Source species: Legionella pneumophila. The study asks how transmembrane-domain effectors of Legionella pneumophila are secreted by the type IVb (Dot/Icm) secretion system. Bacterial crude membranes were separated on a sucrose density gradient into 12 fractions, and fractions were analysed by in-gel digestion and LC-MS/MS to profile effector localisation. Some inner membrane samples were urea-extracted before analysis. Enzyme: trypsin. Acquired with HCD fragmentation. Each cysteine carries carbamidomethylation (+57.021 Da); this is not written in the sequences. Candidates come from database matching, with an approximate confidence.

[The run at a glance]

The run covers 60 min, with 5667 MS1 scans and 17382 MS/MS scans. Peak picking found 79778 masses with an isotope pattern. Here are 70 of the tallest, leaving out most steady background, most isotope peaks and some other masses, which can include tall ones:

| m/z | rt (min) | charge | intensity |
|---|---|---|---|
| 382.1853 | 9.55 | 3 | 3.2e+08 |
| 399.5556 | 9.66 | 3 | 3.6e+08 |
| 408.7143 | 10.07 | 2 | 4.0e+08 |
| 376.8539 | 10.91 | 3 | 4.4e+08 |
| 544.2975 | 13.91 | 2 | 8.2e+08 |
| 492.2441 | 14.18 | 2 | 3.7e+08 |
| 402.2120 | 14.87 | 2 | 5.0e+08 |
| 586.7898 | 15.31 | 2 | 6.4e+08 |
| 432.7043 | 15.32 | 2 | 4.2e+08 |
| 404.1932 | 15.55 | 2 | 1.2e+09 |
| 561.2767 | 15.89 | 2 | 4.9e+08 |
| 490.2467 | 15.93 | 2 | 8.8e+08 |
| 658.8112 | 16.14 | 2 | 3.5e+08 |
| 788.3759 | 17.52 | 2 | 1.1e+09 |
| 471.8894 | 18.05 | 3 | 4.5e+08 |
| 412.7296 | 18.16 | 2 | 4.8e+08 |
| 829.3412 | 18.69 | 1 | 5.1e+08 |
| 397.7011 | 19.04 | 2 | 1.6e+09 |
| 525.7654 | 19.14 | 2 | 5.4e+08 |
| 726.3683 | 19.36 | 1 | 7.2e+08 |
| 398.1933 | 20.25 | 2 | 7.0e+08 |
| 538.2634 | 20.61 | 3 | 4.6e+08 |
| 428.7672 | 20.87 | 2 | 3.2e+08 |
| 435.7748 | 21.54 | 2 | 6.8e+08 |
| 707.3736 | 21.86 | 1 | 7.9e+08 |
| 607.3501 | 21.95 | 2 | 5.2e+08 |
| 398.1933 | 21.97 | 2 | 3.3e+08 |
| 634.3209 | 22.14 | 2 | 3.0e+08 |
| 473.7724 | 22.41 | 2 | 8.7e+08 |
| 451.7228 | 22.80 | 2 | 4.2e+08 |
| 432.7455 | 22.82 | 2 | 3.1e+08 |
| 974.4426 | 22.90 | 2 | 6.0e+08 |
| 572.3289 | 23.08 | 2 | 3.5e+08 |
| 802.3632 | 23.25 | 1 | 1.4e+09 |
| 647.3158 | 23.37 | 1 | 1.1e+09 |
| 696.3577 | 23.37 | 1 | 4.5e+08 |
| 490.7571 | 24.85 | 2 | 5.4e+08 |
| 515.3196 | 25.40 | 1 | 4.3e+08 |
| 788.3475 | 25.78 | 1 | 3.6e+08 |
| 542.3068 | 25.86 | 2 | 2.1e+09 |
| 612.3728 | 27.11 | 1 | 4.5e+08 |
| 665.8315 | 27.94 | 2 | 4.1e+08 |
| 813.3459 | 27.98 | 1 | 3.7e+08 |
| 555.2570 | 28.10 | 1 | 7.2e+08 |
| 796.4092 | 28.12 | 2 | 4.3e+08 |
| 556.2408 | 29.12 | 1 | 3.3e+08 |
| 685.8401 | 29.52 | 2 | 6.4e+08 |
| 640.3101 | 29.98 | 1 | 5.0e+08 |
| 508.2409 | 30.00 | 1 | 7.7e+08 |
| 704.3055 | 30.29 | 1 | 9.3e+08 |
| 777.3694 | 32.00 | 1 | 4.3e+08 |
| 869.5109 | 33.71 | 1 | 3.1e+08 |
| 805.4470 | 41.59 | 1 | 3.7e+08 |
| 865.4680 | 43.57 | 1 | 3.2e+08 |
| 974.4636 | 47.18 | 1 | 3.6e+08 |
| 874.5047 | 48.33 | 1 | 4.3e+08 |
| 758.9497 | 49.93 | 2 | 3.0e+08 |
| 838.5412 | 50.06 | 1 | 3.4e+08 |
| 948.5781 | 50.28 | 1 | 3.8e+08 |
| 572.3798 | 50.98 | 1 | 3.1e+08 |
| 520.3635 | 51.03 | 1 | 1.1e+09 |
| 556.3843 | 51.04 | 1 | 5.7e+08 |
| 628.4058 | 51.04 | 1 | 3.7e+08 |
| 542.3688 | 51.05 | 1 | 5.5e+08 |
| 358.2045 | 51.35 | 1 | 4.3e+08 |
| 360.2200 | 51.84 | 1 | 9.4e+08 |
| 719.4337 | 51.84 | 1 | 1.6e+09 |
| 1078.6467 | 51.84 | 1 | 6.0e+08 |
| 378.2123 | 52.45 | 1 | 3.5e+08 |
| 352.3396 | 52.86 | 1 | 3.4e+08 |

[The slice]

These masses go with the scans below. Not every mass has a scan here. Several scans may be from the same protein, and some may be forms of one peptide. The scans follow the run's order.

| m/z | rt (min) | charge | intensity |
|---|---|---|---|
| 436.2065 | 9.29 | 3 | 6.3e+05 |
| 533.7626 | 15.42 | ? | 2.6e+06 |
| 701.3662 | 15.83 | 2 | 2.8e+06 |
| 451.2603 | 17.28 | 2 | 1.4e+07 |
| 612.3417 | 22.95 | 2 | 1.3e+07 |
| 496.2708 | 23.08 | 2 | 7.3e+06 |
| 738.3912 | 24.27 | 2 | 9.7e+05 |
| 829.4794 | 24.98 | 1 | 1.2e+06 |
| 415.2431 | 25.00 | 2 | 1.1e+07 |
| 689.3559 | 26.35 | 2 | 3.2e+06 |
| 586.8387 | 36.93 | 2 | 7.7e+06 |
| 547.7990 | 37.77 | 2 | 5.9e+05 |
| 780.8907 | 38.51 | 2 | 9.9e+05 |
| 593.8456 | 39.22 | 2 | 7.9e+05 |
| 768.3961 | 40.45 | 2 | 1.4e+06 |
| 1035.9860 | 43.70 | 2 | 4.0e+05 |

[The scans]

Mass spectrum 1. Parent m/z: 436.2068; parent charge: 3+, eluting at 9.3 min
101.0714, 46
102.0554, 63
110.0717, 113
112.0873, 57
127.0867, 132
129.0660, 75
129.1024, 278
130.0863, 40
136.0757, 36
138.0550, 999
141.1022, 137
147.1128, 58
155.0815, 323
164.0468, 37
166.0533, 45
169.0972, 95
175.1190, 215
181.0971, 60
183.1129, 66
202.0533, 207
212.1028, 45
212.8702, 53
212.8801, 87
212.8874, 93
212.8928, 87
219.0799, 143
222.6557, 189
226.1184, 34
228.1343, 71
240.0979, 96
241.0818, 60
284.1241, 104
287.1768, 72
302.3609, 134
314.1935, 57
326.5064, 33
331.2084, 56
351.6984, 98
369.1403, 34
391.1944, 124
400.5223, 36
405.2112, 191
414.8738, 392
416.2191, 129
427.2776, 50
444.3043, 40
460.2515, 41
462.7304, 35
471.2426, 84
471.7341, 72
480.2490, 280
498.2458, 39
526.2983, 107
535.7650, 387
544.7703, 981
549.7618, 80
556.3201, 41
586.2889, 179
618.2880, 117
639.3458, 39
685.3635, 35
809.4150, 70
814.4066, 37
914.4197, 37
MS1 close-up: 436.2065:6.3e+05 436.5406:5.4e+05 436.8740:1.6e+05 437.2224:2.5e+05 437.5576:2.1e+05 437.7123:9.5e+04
Top hit: AM[Oxidation]EQEEELRR
How sure: near certain, 99%
Assignments:
| m/z | ion |
|---|---|
| 175.1190 | y1 |
| 444.3043 | y3 |
| 222.6557 | y3 2+ |
| 287.1768 | y4 2+ |
| 351.6984 | y5 2+ |
| 416.2191 | y6 2+ |
| 480.2490 | y7 2+ |
| 544.7703 | y8 2+ |
| 618.2880 | y9 2+ |
| 219.0799 | b2 |
| 314.1935 | y2-NH3 |
| 427.2776 | y3-NH3 |
| 556.3201 | y4-NH3 |
| 685.3635 | y5-NH3 |
| 814.4066 | y6-NH3 |
| 471.2426 | y7-H2O 2+ |
| 471.7341 | y7-NH3 2+ |
| 535.7650 | y8-H2O 2+ |
| 586.2889 | y9-CH4SO 2+ |
| 155.0815 | b2-CH4SO |
| 284.1241 | b3-CH4SO |
| 414.8738 | p-CH4SO 3+ |
| 101.0714 | imm(Q) |
| 102.0554 | imm(E) |
| 112.0873 | imm(R-NH3) |

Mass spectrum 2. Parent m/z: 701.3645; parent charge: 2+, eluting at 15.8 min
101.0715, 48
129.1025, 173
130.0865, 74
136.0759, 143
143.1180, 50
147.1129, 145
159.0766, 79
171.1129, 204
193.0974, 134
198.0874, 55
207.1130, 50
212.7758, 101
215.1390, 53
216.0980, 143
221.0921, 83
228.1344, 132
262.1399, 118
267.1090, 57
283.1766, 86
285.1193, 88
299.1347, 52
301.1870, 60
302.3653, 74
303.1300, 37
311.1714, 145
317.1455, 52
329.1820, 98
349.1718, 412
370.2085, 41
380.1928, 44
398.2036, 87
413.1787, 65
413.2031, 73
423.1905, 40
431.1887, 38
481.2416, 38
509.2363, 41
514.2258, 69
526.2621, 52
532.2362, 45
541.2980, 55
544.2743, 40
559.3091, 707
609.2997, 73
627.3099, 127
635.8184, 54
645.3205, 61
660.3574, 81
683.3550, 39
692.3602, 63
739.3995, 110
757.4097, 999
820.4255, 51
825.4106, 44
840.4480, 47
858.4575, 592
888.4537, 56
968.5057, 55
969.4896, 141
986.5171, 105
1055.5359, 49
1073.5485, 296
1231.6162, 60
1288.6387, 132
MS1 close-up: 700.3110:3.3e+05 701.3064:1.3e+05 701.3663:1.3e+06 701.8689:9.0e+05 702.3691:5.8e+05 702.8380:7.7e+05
Top hit: IGGTSQTPTPISDK
How sure: near certain, 99%
Assignments:
| m/z | ion |
|---|---|
| 147.1129 | y1 |
| 262.1399 | y2 |
| 349.1718 | y3 |
| 559.3091 | y5 |
| 660.3574 | y6 |
| 757.4097 | y7 |
| 858.4575 | y8 |
| 986.5171 | y9 |
| 1073.5485 | y10 |
| 1231.6162 | y12 |
| 1288.6387 | y13 |
| 171.1129 | b2 |
| 228.1344 | b3 |
| 329.1820 | b4 |
| 544.2743 | b6 |
| 645.3205 | b7 |
| 129.1025 | y1-H2O |
| 130.0865 | y1-NH3 |
| 541.2980 | y5-H2O |
| 739.3995 | y7-H2O |
| 840.4480 | y8-H2O |
| 968.5057 | y9-H2O |
| 969.4896 | y9-NH3 |
| 1055.5359 | y10-H2O |
| 635.8184 | y13-H2O 2+ |
| 311.1714 | b4-H2O |
| 398.2036 | b5-H2O |
| 526.2621 | b6-H2O |
| 627.3099 | b7-H2O |
| 825.4106 | b9-H2O |
| 143.1180 | a2 |
| 301.1870 | a4 |
| 692.3602 | p-H2O 2+ |
| 159.0766 | int. GT |
| 198.0874 | int. SQ-H2O |
| 216.0980 | int. SQ |
| 299.1347 | int. TSQ-H2O |
| 303.1300 | int. GGTS |
| 317.1455 | int. TSQ |
| 413.2031 | int. PISD |
| 101.0715 | imm(Q) |

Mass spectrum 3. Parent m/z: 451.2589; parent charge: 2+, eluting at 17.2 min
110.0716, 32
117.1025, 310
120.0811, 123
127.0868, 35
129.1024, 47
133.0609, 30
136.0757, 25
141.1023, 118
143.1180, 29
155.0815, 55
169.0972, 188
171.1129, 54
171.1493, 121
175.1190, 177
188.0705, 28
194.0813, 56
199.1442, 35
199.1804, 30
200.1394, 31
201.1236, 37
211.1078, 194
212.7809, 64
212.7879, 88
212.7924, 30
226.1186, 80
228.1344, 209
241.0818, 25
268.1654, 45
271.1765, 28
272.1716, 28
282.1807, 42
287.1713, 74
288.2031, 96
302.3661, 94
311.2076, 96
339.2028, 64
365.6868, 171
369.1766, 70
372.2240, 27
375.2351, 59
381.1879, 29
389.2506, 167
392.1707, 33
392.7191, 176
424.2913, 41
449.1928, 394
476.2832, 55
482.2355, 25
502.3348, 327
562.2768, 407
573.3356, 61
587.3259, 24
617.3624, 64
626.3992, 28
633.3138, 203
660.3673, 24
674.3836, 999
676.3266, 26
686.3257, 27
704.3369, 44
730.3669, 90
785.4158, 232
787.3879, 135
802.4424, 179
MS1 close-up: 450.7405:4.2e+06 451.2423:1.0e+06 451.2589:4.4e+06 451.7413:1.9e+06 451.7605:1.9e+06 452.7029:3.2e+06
Top hit: VQGDITLR
How sure: near certain, 99%
Assignments:
| m/z | ion |
|---|---|
| 175.1190 | y1 |
| 288.2031 | y2 |
| 389.2506 | y3 |
| 502.3348 | y4 |
| 617.3624 | y5 |
| 674.3836 | y6 |
| 802.4424 | y7 |
| 228.1344 | b2 |
| 271.1765 | y2-NH3 |
| 372.2240 | y3-NH3 |
| 785.4158 | y7-NH3 |
| 392.7191 | y7-H2O 2+ |
| 211.1078 | b2-NH3 |
| 200.1394 | a2 |

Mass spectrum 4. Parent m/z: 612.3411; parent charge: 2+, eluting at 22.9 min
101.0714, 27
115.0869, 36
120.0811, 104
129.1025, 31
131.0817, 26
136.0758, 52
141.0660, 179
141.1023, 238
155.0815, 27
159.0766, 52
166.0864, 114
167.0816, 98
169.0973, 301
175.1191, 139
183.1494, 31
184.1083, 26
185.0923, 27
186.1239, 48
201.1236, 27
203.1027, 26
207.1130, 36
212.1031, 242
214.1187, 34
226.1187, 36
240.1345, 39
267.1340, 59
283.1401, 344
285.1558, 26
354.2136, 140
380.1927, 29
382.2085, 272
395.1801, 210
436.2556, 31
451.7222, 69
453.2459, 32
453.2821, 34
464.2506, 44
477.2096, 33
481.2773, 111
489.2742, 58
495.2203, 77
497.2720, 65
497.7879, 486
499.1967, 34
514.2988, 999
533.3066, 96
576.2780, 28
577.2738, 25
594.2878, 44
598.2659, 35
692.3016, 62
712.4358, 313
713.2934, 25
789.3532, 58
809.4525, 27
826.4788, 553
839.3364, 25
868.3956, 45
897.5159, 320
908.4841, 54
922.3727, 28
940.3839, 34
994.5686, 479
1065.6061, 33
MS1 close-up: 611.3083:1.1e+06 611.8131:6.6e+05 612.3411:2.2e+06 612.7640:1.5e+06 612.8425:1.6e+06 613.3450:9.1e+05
Top hit: GTAPANVVPLER
How sure: near certain, 99%
Assignments:
| m/z | ion |
|---|---|
| 175.1191 | y1 |
| 514.2988 | y4 |
| 712.4358 | y6 |
| 826.4788 | y7 |
| 897.5159 | y8 |
| 994.5686 | y9 |
| 497.7879 | y9 2+ |
| 1065.6061 | y10 |
| 533.3066 | y10 2+ |
| 159.0766 | b2 |
| 497.2720 | y4-NH3 |
| 809.4525 | y7-NH3 |
| 489.2742 | y9-NH3 2+ |
| 141.0660 | b2-H2O |
| 212.1031 | b3-H2O |
| 380.1927 | b5-H2O |
| 495.2203 | b6-NH3 |
| 594.2878 | b7-NH3 |
| 131.0817 | a2 |
| 141.1023 | int. AP-CO |
| 169.0973 | int. AP |
| 186.1239 | int. NV-CO |
| 214.1187 | int. NV |
| 240.1345 | int. APA |
| 283.1401 | int. PAN |
| 285.1558 | int. ANV |
| 382.2085 | int. PANV |
| 481.2773 | int. PANVV |

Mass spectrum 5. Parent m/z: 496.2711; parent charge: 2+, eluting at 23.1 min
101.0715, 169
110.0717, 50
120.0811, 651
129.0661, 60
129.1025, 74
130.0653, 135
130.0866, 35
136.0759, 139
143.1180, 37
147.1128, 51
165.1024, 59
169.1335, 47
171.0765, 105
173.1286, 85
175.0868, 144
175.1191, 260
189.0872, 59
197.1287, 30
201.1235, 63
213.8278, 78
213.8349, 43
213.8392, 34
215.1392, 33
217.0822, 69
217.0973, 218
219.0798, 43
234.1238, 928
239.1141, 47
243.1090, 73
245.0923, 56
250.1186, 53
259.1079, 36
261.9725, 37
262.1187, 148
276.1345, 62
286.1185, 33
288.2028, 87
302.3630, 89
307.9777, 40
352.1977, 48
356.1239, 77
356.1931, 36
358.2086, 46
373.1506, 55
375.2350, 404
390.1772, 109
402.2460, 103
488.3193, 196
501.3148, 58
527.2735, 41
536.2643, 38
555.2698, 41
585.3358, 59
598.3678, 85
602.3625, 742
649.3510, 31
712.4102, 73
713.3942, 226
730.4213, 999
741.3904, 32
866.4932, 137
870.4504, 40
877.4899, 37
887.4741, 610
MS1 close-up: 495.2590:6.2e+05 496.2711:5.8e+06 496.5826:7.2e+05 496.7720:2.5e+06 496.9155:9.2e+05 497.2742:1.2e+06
Top hit: NFQNISIR
How sure: near certain, 99%
Assignments:
| m/z | ion |
|---|---|
| 175.1191 | y1 |
| 288.2028 | y2 |
| 375.2350 | y3 |
| 488.3193 | y4 |
| 602.3625 | y5 |
| 730.4213 | y6 |
| 877.4899 | y7 |
| 262.1187 | b2 |
| 390.1772 | b3 |
| 358.2086 | y3-NH3 |
| 585.3358 | y5-NH3 |
| 712.4102 | y6-H2O |
| 713.3942 | y6-NH3 |
| 245.0923 | b2-NH3 |
| 373.1506 | b3-NH3 |
| 234.1238 | a2 |
| 173.1286 | int. IS-CO |
| 201.1235 | int. IS |
| 243.1090 | int. QN |
| 276.1345 | int. FQ |
| 356.1931 | int. QNI |
| 101.0715 | imm(Q) |
| 120.0811 | imm(F) |

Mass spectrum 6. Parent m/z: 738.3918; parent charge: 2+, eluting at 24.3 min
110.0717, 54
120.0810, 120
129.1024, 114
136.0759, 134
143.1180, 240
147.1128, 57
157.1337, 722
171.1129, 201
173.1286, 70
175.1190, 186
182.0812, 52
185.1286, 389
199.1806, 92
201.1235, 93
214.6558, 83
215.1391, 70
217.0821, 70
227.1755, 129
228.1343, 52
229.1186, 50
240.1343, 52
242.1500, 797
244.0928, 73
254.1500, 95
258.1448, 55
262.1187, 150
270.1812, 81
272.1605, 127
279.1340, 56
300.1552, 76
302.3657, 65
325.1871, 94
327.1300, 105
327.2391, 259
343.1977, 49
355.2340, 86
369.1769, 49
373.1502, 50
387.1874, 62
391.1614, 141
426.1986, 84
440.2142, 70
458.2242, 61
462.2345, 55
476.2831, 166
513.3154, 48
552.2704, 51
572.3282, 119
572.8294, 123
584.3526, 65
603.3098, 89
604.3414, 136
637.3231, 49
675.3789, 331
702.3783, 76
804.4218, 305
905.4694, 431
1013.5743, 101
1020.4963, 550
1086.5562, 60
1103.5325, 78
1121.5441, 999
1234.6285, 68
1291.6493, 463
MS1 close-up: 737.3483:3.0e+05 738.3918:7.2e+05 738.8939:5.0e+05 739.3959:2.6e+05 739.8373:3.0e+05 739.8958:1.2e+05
Top hit: AIGLTDTEAQSTIR
How sure: near certain, 99%
Assignments:
| m/z | ion |
|---|---|
| 175.1190 | y1 |
| 476.2831 | y4 |
| 604.3414 | y5 |
| 675.3789 | y6 |
| 804.4218 | y7 |
| 905.4694 | y8 |
| 1020.4963 | y9 |
| 1121.5441 | y10 |
| 1234.6285 | y11 |
| 1291.6493 | y12 |
| 185.1286 | b2 |
| 242.1500 | b3 |
| 355.2340 | b4 |
| 1103.5325 | y10-H2O |
| 552.2704 | y10-H2O 2+ |
| 637.3231 | y12-H2O 2+ |
| 157.1337 | a2 |
| 327.2391 | a4 |
| 143.1180 | int. IG-CO |
| 171.1129 | int. IG |
| 215.1391 | int. LT |
| 217.0821 | int. TD |
| 254.1500 | int. GLT-H2O |
| 272.1605 | int. GLT |
| 387.1874 | int. GLTD |

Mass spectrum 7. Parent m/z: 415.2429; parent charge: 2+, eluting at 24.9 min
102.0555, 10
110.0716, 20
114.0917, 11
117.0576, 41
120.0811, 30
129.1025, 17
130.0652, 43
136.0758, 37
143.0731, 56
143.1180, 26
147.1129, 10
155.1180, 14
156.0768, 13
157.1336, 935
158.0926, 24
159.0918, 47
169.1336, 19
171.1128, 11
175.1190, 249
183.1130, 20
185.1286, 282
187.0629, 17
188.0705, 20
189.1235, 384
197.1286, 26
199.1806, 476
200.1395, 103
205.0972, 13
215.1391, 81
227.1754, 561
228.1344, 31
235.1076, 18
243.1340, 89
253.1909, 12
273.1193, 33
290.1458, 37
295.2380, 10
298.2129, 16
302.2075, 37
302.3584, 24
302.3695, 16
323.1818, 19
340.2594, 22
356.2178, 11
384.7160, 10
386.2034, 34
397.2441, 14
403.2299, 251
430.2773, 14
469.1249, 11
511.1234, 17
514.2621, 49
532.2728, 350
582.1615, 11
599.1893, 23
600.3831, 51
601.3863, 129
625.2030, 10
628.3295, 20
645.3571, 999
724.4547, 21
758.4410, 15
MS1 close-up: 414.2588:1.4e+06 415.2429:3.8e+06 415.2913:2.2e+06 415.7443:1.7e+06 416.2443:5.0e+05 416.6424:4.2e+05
Top hit: AILELDR
How sure: near certain, 99%
Assignments:
| m/z | ion |
|---|---|
| 175.1190 | y1 |
| 290.1458 | y2 |
| 403.2299 | y3 |
| 532.2728 | y4 |
| 645.3571 | y5 |
| 323.1818 | y5 2+ |
| 758.4410 | y6 |
| 185.1286 | b2 |
| 298.2129 | b3 |
| 158.0926 | y1-NH3 |
| 273.1193 | y2-NH3 |
| 386.2034 | y3-NH3 |
| 514.2621 | y4-H2O |
| 628.3295 | y5-NH3 |
| 157.1336 | a2 |
| 199.1806 | int. IL-CO |
| 215.1391 | int. LE-CO |
| 227.1754 | int. IL |
| 243.1340 | int. LE |
| 356.2178 | int. ILE |
| 102.0555 | imm(E) |

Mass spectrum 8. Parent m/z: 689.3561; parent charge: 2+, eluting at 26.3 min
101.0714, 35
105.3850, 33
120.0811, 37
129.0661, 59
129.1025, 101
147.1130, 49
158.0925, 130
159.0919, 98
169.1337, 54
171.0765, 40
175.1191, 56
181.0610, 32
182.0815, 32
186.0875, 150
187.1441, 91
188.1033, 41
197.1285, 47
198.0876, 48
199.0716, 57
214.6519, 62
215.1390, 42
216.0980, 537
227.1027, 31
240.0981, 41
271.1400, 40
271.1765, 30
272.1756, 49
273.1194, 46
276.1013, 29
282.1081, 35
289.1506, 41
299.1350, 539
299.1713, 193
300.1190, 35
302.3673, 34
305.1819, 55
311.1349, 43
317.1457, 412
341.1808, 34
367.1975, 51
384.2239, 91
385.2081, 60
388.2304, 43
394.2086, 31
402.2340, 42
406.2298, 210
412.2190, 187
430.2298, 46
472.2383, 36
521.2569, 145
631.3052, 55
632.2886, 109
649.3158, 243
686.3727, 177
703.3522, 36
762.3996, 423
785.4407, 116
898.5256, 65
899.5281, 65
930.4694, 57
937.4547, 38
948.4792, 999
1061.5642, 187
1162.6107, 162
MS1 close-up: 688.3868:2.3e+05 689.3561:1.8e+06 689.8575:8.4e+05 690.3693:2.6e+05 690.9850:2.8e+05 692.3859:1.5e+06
Top hit: TNTIWIQDTGTK
How sure: near certain, 99%
Assignments:
| m/z | ion |
|---|---|
| 147.1130 | y1 |
| 305.1819 | y3 |
| 406.2298 | y4 |
| 521.2569 | y5 |
| 649.3158 | y6 |
| 762.3996 | y7 |
| 948.4792 | y8 |
| 1061.5642 | y9 |
| 1162.6107 | y10 |
| 216.0980 | b2 |
| 317.1457 | b3 |
| 430.2298 | b4 |
| 129.1025 | y1-H2O |
| 631.3052 | y6-H2O |
| 632.2886 | y6-NH3 |
| 930.4694 | y8-H2O |
| 198.0876 | b2-H2O |
| 199.0716 | b2-NH3 |
| 299.1350 | b3-H2O |
| 300.1190 | b3-NH3 |
| 412.2190 | b4-H2O |
| 188.1033 | a2 |
| 289.1506 | a3 |
| 402.2340 | a4 |
| 187.1441 | int. TI-CO |
| 197.1285 | int. TI-H2O |
| 215.1390 | int. TI |
| 101.0714 | imm(Q) |
| 159.0919 | imm(W) |

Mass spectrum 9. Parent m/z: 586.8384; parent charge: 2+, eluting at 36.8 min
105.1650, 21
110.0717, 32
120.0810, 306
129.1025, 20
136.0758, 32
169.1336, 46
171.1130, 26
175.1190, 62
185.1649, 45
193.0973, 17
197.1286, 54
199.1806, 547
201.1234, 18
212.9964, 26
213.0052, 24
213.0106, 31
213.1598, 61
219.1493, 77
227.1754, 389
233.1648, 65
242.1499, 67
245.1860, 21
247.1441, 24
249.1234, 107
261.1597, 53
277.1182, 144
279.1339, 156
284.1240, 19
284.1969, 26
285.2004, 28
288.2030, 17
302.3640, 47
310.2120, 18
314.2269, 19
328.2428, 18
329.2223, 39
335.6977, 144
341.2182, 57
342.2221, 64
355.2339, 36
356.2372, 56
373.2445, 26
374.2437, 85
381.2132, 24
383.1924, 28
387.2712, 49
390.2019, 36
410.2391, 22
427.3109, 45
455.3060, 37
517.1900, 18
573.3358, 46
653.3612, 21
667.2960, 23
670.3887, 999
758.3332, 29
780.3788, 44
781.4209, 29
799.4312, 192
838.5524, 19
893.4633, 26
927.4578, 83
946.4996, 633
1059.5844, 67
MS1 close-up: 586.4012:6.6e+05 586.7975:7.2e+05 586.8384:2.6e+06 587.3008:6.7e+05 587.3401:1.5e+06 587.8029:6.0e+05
Top hit: ILFEPGEVIR
How sure: near certain, 99%
Assignments:
| m/z | ion |
|---|---|
| 175.1190 | y1 |
| 288.2030 | y2 |
| 387.2712 | y3 |
| 573.3358 | y5 |
| 670.3887 | y6 |
| 335.6977 | y6 2+ |
| 799.4312 | y7 |
| 946.4996 | y8 |
| 1059.5844 | y9 |
| 227.1754 | b2 |
| 374.2437 | b3 |
| 653.3612 | y6-NH3 |
| 781.4209 | y7-H2O |
| 356.2372 | b3-H2O |
| 199.1806 | a2 |
| 185.1649 | int. VI-CO |
| 213.1598 | int. VI |
| 233.1648 | int. LF-CO |
| 249.1234 | int. FE-CO |
| 261.1597 | int. LF |
| 277.1182 | int. FE |
| 284.1240 | int. EPG |
| 383.1924 | int. PGEV |
| 390.2019 | int. LFE |
| 120.0810 | imm(F) |

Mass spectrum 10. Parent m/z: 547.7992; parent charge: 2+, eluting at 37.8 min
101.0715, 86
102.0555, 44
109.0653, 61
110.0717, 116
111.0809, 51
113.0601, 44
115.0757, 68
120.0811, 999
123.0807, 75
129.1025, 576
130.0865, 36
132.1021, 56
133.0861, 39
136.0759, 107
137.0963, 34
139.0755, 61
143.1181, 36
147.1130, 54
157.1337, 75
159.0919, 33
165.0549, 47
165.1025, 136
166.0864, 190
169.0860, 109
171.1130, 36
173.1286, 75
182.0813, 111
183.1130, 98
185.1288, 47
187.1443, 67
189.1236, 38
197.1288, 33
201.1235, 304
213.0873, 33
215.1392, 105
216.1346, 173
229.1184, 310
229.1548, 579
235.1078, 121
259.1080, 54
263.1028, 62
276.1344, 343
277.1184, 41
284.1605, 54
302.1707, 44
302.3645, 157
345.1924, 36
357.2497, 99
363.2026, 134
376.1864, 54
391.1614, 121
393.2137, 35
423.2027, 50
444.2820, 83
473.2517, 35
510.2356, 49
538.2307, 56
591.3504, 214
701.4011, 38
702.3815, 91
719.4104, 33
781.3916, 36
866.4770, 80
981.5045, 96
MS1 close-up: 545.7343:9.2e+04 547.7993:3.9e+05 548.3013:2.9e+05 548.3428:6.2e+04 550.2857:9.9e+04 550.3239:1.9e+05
Top hit: IDFQFSKPL
How sure: near certain, 99%
Assignments:
| m/z | ion |
|---|---|
| 132.1021 | y1 |
| 229.1548 | y2 |
| 357.2497 | y3 |
| 444.2820 | y4 |
| 591.3504 | y5 |
| 719.4104 | y6 |
| 866.4770 | y7 |
| 981.5045 | y8 |
| 229.1184 | b2 |
| 376.1864 | b3 |
| 701.4011 | y6-H2O |
| 702.3815 | y6-NH3 |
| 201.1235 | a2 |
| 216.1346 | int. SK |
| 235.1078 | int. FS |
| 263.1028 | int. DF |
| 276.1344 | int. FQ |
| 345.1924 | int. FSK-H2O |
| 363.2026 | int. FSK |
| 391.1614 | int. DFQ |
| 423.2027 | int. FQF |
| 510.2356 | int. FQFS |
| 538.2307 | int. DFQF |
| 101.0715 | imm(Q) |
| 120.0811 | imm(F) |

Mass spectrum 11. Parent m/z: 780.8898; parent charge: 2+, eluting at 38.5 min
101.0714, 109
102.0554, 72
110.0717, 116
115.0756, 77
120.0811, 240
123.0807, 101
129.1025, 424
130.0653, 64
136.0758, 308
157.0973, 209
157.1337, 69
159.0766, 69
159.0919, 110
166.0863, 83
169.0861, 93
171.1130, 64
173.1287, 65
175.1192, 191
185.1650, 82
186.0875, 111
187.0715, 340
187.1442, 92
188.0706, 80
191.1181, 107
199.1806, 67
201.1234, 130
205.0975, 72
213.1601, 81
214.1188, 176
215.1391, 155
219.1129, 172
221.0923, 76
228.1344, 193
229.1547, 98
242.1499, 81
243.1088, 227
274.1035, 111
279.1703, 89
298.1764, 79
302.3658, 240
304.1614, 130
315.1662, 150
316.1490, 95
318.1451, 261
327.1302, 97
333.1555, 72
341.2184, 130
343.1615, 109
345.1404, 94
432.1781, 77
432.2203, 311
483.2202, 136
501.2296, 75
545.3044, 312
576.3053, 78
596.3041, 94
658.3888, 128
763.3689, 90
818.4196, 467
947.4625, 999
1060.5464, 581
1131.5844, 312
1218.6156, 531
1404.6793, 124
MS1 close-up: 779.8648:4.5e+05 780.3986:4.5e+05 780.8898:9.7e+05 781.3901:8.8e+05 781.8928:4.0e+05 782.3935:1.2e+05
Top hit: GVGESAIECIIQER
How sure: near certain, 99%
Assignments:
| m/z | ion |
|---|---|
| 175.1192 | y1 |
| 304.1614 | y2 |
| 432.2203 | y3 |
| 545.3044 | y4 |
| 658.3888 | y5 |
| 818.4196 | y6 |
| 947.4625 | y7 |
| 1060.5464 | y8 |
| 1131.5844 | y9 |
| 1218.6156 | y10 |
| 1404.6793 | y12 |
| 157.0973 | b2 |
| 214.1188 | b3 |
| 343.1615 | b4 |
| 501.2296 | b6 |
| 483.2202 | b6-H2O |
| 596.3041 | b7-H2O |
| 129.1025 | a2 |
| 315.1662 | a4 |
| 159.0766 | int. SA |
| 187.0715 | int. GE |
| 242.1499 | int. IQ |
| 274.1035 | int. GES |
| 345.1404 | int. GESA |
| 101.0714 | imm(Q) |
| 102.0554 | imm(E) |

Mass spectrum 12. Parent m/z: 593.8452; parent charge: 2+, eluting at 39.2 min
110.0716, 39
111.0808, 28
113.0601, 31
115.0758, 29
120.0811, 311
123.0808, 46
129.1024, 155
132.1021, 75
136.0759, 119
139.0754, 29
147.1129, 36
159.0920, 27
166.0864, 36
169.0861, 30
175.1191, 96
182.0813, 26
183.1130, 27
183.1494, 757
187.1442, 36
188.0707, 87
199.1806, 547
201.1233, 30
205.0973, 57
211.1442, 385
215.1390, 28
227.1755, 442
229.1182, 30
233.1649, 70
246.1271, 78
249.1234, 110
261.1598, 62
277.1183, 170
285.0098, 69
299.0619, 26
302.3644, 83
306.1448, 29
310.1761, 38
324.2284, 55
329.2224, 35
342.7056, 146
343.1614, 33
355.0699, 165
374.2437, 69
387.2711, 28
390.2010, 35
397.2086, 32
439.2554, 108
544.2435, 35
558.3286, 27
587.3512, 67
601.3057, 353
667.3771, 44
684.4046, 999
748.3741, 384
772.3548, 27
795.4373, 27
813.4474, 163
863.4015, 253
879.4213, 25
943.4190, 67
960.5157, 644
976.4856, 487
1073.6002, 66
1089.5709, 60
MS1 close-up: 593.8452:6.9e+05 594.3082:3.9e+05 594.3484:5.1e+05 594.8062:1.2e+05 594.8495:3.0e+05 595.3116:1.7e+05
Compared with scan 9, this peptide measures about 14.01 Da heavier. Shared peaks include that scan's b2, b3, y1 and y3. Moved by the same mass, divided by the ion's charge: scan 9's y5 to 587.3512, y6 to 684.4046, y6 2+ to 342.7056, y7 to 813.4474, y8 to 960.5157.
Top hit: ILFEPGE[Methyl]VIR
How sure: very likely, 85%
Assignments:
| m/z | ion |
|---|---|
| 175.1191 | y1 |
| 387.2711 | y3 |
| 587.3512 | y5 |
| 684.4046 | y6 |
| 342.7056 | y6 2+ |
| 813.4474 | y7 |
| 960.5157 | y8 |
| 1073.6002 | y9 |
| 227.1755 | b2 |
| 374.2437 | b3 |
| 667.3771 | y6-NH3 |
| 795.4373 | y7-H2O |
| 199.1806 | a2 |
| 233.1649 | int. LF-CO |
| 249.1234 | int. FE-CO |
| 261.1598 | int. LF |
| 277.1183 | int. FE |
| 390.2010 | int. LFE |
| 397.2086 | int. PGE[Methyl]V |
| 120.0811 | imm(F) |

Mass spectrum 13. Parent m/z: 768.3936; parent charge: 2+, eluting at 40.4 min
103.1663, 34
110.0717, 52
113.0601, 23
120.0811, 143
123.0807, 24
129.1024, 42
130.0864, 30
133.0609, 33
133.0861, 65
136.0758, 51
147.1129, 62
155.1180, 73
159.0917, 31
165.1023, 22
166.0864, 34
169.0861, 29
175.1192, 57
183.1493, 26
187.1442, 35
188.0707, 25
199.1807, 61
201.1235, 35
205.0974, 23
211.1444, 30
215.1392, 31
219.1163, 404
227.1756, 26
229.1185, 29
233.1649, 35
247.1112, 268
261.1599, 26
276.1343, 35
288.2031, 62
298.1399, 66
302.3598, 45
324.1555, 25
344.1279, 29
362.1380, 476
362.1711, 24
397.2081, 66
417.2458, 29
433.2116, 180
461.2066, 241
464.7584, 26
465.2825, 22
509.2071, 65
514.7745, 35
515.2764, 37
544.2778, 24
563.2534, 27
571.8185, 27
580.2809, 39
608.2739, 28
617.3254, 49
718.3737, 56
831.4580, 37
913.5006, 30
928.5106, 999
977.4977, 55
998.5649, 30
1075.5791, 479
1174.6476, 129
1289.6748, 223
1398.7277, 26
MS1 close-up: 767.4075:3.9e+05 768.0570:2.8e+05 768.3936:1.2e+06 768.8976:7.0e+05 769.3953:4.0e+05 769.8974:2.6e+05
Top hit: M[Oxidation]VDVFPLTAEEIR
How sure: near certain, 99%
Assignments:
| m/z | ion |
|---|---|
| 175.1192 | y1 |
| 288.2031 | y2 |
| 417.2458 | y3 |
| 617.3254 | y5 |
| 718.3737 | y6 |
| 831.4580 | y7 |
| 928.5106 | y8 |
| 464.7584 | y8 2+ |
| 1075.5791 | y9 |
| 1174.6476 | y10 |
| 1289.6748 | y11 |
| 247.1112 | b2 |
| 362.1380 | b3 |
| 461.2066 | b4 |
| 608.2739 | b5 |
| 298.1399 | b3-CH4SO |
| 344.1279 | b3-H2O |
| 397.2081 | b4-CH4SO |
| 544.2778 | b5-CH4SO |
| 219.1163 | a2 |
| 433.2116 | a4 |
| 580.2809 | a5 |
| 183.1493 | int. PL-CO |
| 187.1442 | int. LT-CO |
| 211.1444 | int. PL |
| 215.1392 | int. LT |
| 362.1711 | int. DVF |
| 120.0811 | imm(F) |

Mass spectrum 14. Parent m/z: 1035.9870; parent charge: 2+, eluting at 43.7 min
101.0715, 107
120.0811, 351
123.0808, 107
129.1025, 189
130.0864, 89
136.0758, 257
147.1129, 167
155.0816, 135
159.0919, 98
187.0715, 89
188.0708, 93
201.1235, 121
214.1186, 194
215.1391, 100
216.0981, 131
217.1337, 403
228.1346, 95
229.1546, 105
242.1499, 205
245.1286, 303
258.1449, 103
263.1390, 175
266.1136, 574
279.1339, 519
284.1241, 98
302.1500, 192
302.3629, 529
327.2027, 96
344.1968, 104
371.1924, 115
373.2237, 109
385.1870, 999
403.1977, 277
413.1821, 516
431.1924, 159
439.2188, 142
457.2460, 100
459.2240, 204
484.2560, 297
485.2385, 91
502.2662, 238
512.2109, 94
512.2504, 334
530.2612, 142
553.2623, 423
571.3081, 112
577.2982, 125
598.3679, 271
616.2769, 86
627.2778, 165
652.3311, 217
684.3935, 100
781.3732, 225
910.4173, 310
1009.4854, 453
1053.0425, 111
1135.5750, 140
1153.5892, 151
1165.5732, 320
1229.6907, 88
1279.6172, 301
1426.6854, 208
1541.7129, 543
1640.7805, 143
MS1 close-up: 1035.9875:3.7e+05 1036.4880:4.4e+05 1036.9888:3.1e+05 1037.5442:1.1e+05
Top hit: EGPFVDFNGVVEEVNYEK
How sure: near certain, 99%
Assignments:
| m/z | ion |
|---|---|
| 147.1129 | y1 |
| 439.2188 | y3 |
| 553.2623 | y4 |
| 652.3311 | y5 |
| 781.3732 | y6 |
| 910.4173 | y7 |
| 1009.4854 | y8 |
| 1165.5732 | y10 |
| 1279.6172 | y11 |
| 1426.6854 | y12 |
| 1541.7129 | y13 |
| 1640.7805 | y14 |
| 187.0715 | b2 |
| 284.1241 | b3 |
| 431.1924 | b4 |
| 530.2612 | b5 |
| 129.1025 | y1-H2O |
| 130.0864 | y1-NH3 |
| 258.1449 | y2-H2O |
| 266.1136 | b3-H2O |
| 413.1821 | b4-H2O |
| 512.2504 | b5-H2O |
| 627.2778 | b6-H2O |
| 403.1977 | a4 |
| 502.2662 | a5 |
| 155.0816 | int. GP |
| 214.1186 | int. VN |
| 217.1337 | int. PF-CO |
| 245.1286 | int. PF |
| 302.1500 | int. GPF |
| 344.1968 | int. PFV |
| 459.2240 | int. PFVD |
| 120.0811 | imm(F) |
| 136.0758 | imm(Y) |

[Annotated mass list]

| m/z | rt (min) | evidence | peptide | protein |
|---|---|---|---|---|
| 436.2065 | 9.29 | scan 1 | AM[Oxidation]EQEEELRR | dnaE |
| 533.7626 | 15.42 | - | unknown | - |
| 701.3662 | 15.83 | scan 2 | IGGTSQTPTPISDK | nusG |
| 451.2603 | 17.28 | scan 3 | VQGDITLR | pilQ |
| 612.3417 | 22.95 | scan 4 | GTAPANVVPLER | pilQ |
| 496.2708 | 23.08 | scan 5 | NFQNISIR | pilQ |
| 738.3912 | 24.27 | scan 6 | AIGLTDTEAQSTIR | cysteine desulfurase (A0AAN5T9L8) |
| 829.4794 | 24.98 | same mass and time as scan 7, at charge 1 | AILELDR | pilQ |
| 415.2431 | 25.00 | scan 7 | AILELDR | pilQ |
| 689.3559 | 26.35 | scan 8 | TNTIWIQDTGTK | pilQ |
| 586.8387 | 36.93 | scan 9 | ILFEPGEVIR | nusG |
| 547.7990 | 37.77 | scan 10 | IDFQFSKPL | pilQ |
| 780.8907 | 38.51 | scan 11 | GVGESAIECIIQER | dnaE |
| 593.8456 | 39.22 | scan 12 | ILFEPGE[Methyl]VIR | nusG |
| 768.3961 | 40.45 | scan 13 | M[Oxidation]VDVFPLTAEEIR | pilQ |
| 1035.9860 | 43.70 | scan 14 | EGPFVDFNGVVEEVNYEK | nusG |

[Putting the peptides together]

- Scans 1 and 11: 2 peptides of DNA polymerase III subunit alpha (dnaE, A0AAN5PIH1). These scans cover residues 476-485 and 837-850 of its 1148 residues.
- Scans 2, 9, 12 and 14: 3 peptides of Transcription termination/antitermination protein NusG (nusG, A0A2S6F5I9). These scans cover residues 96-109, 129-138 and 141-158 of its 184 residues.
- Scans 3, 4, 5, 7, 8, 10 and 13: 7 peptides of Type IV pilus assembly protein PilQ (pilQ, A0A378K6J3). These scans cover residues 40-48, 102-108, 247-259, 276-283, 303-310, 405-416 and 476-487 of its 698 residues.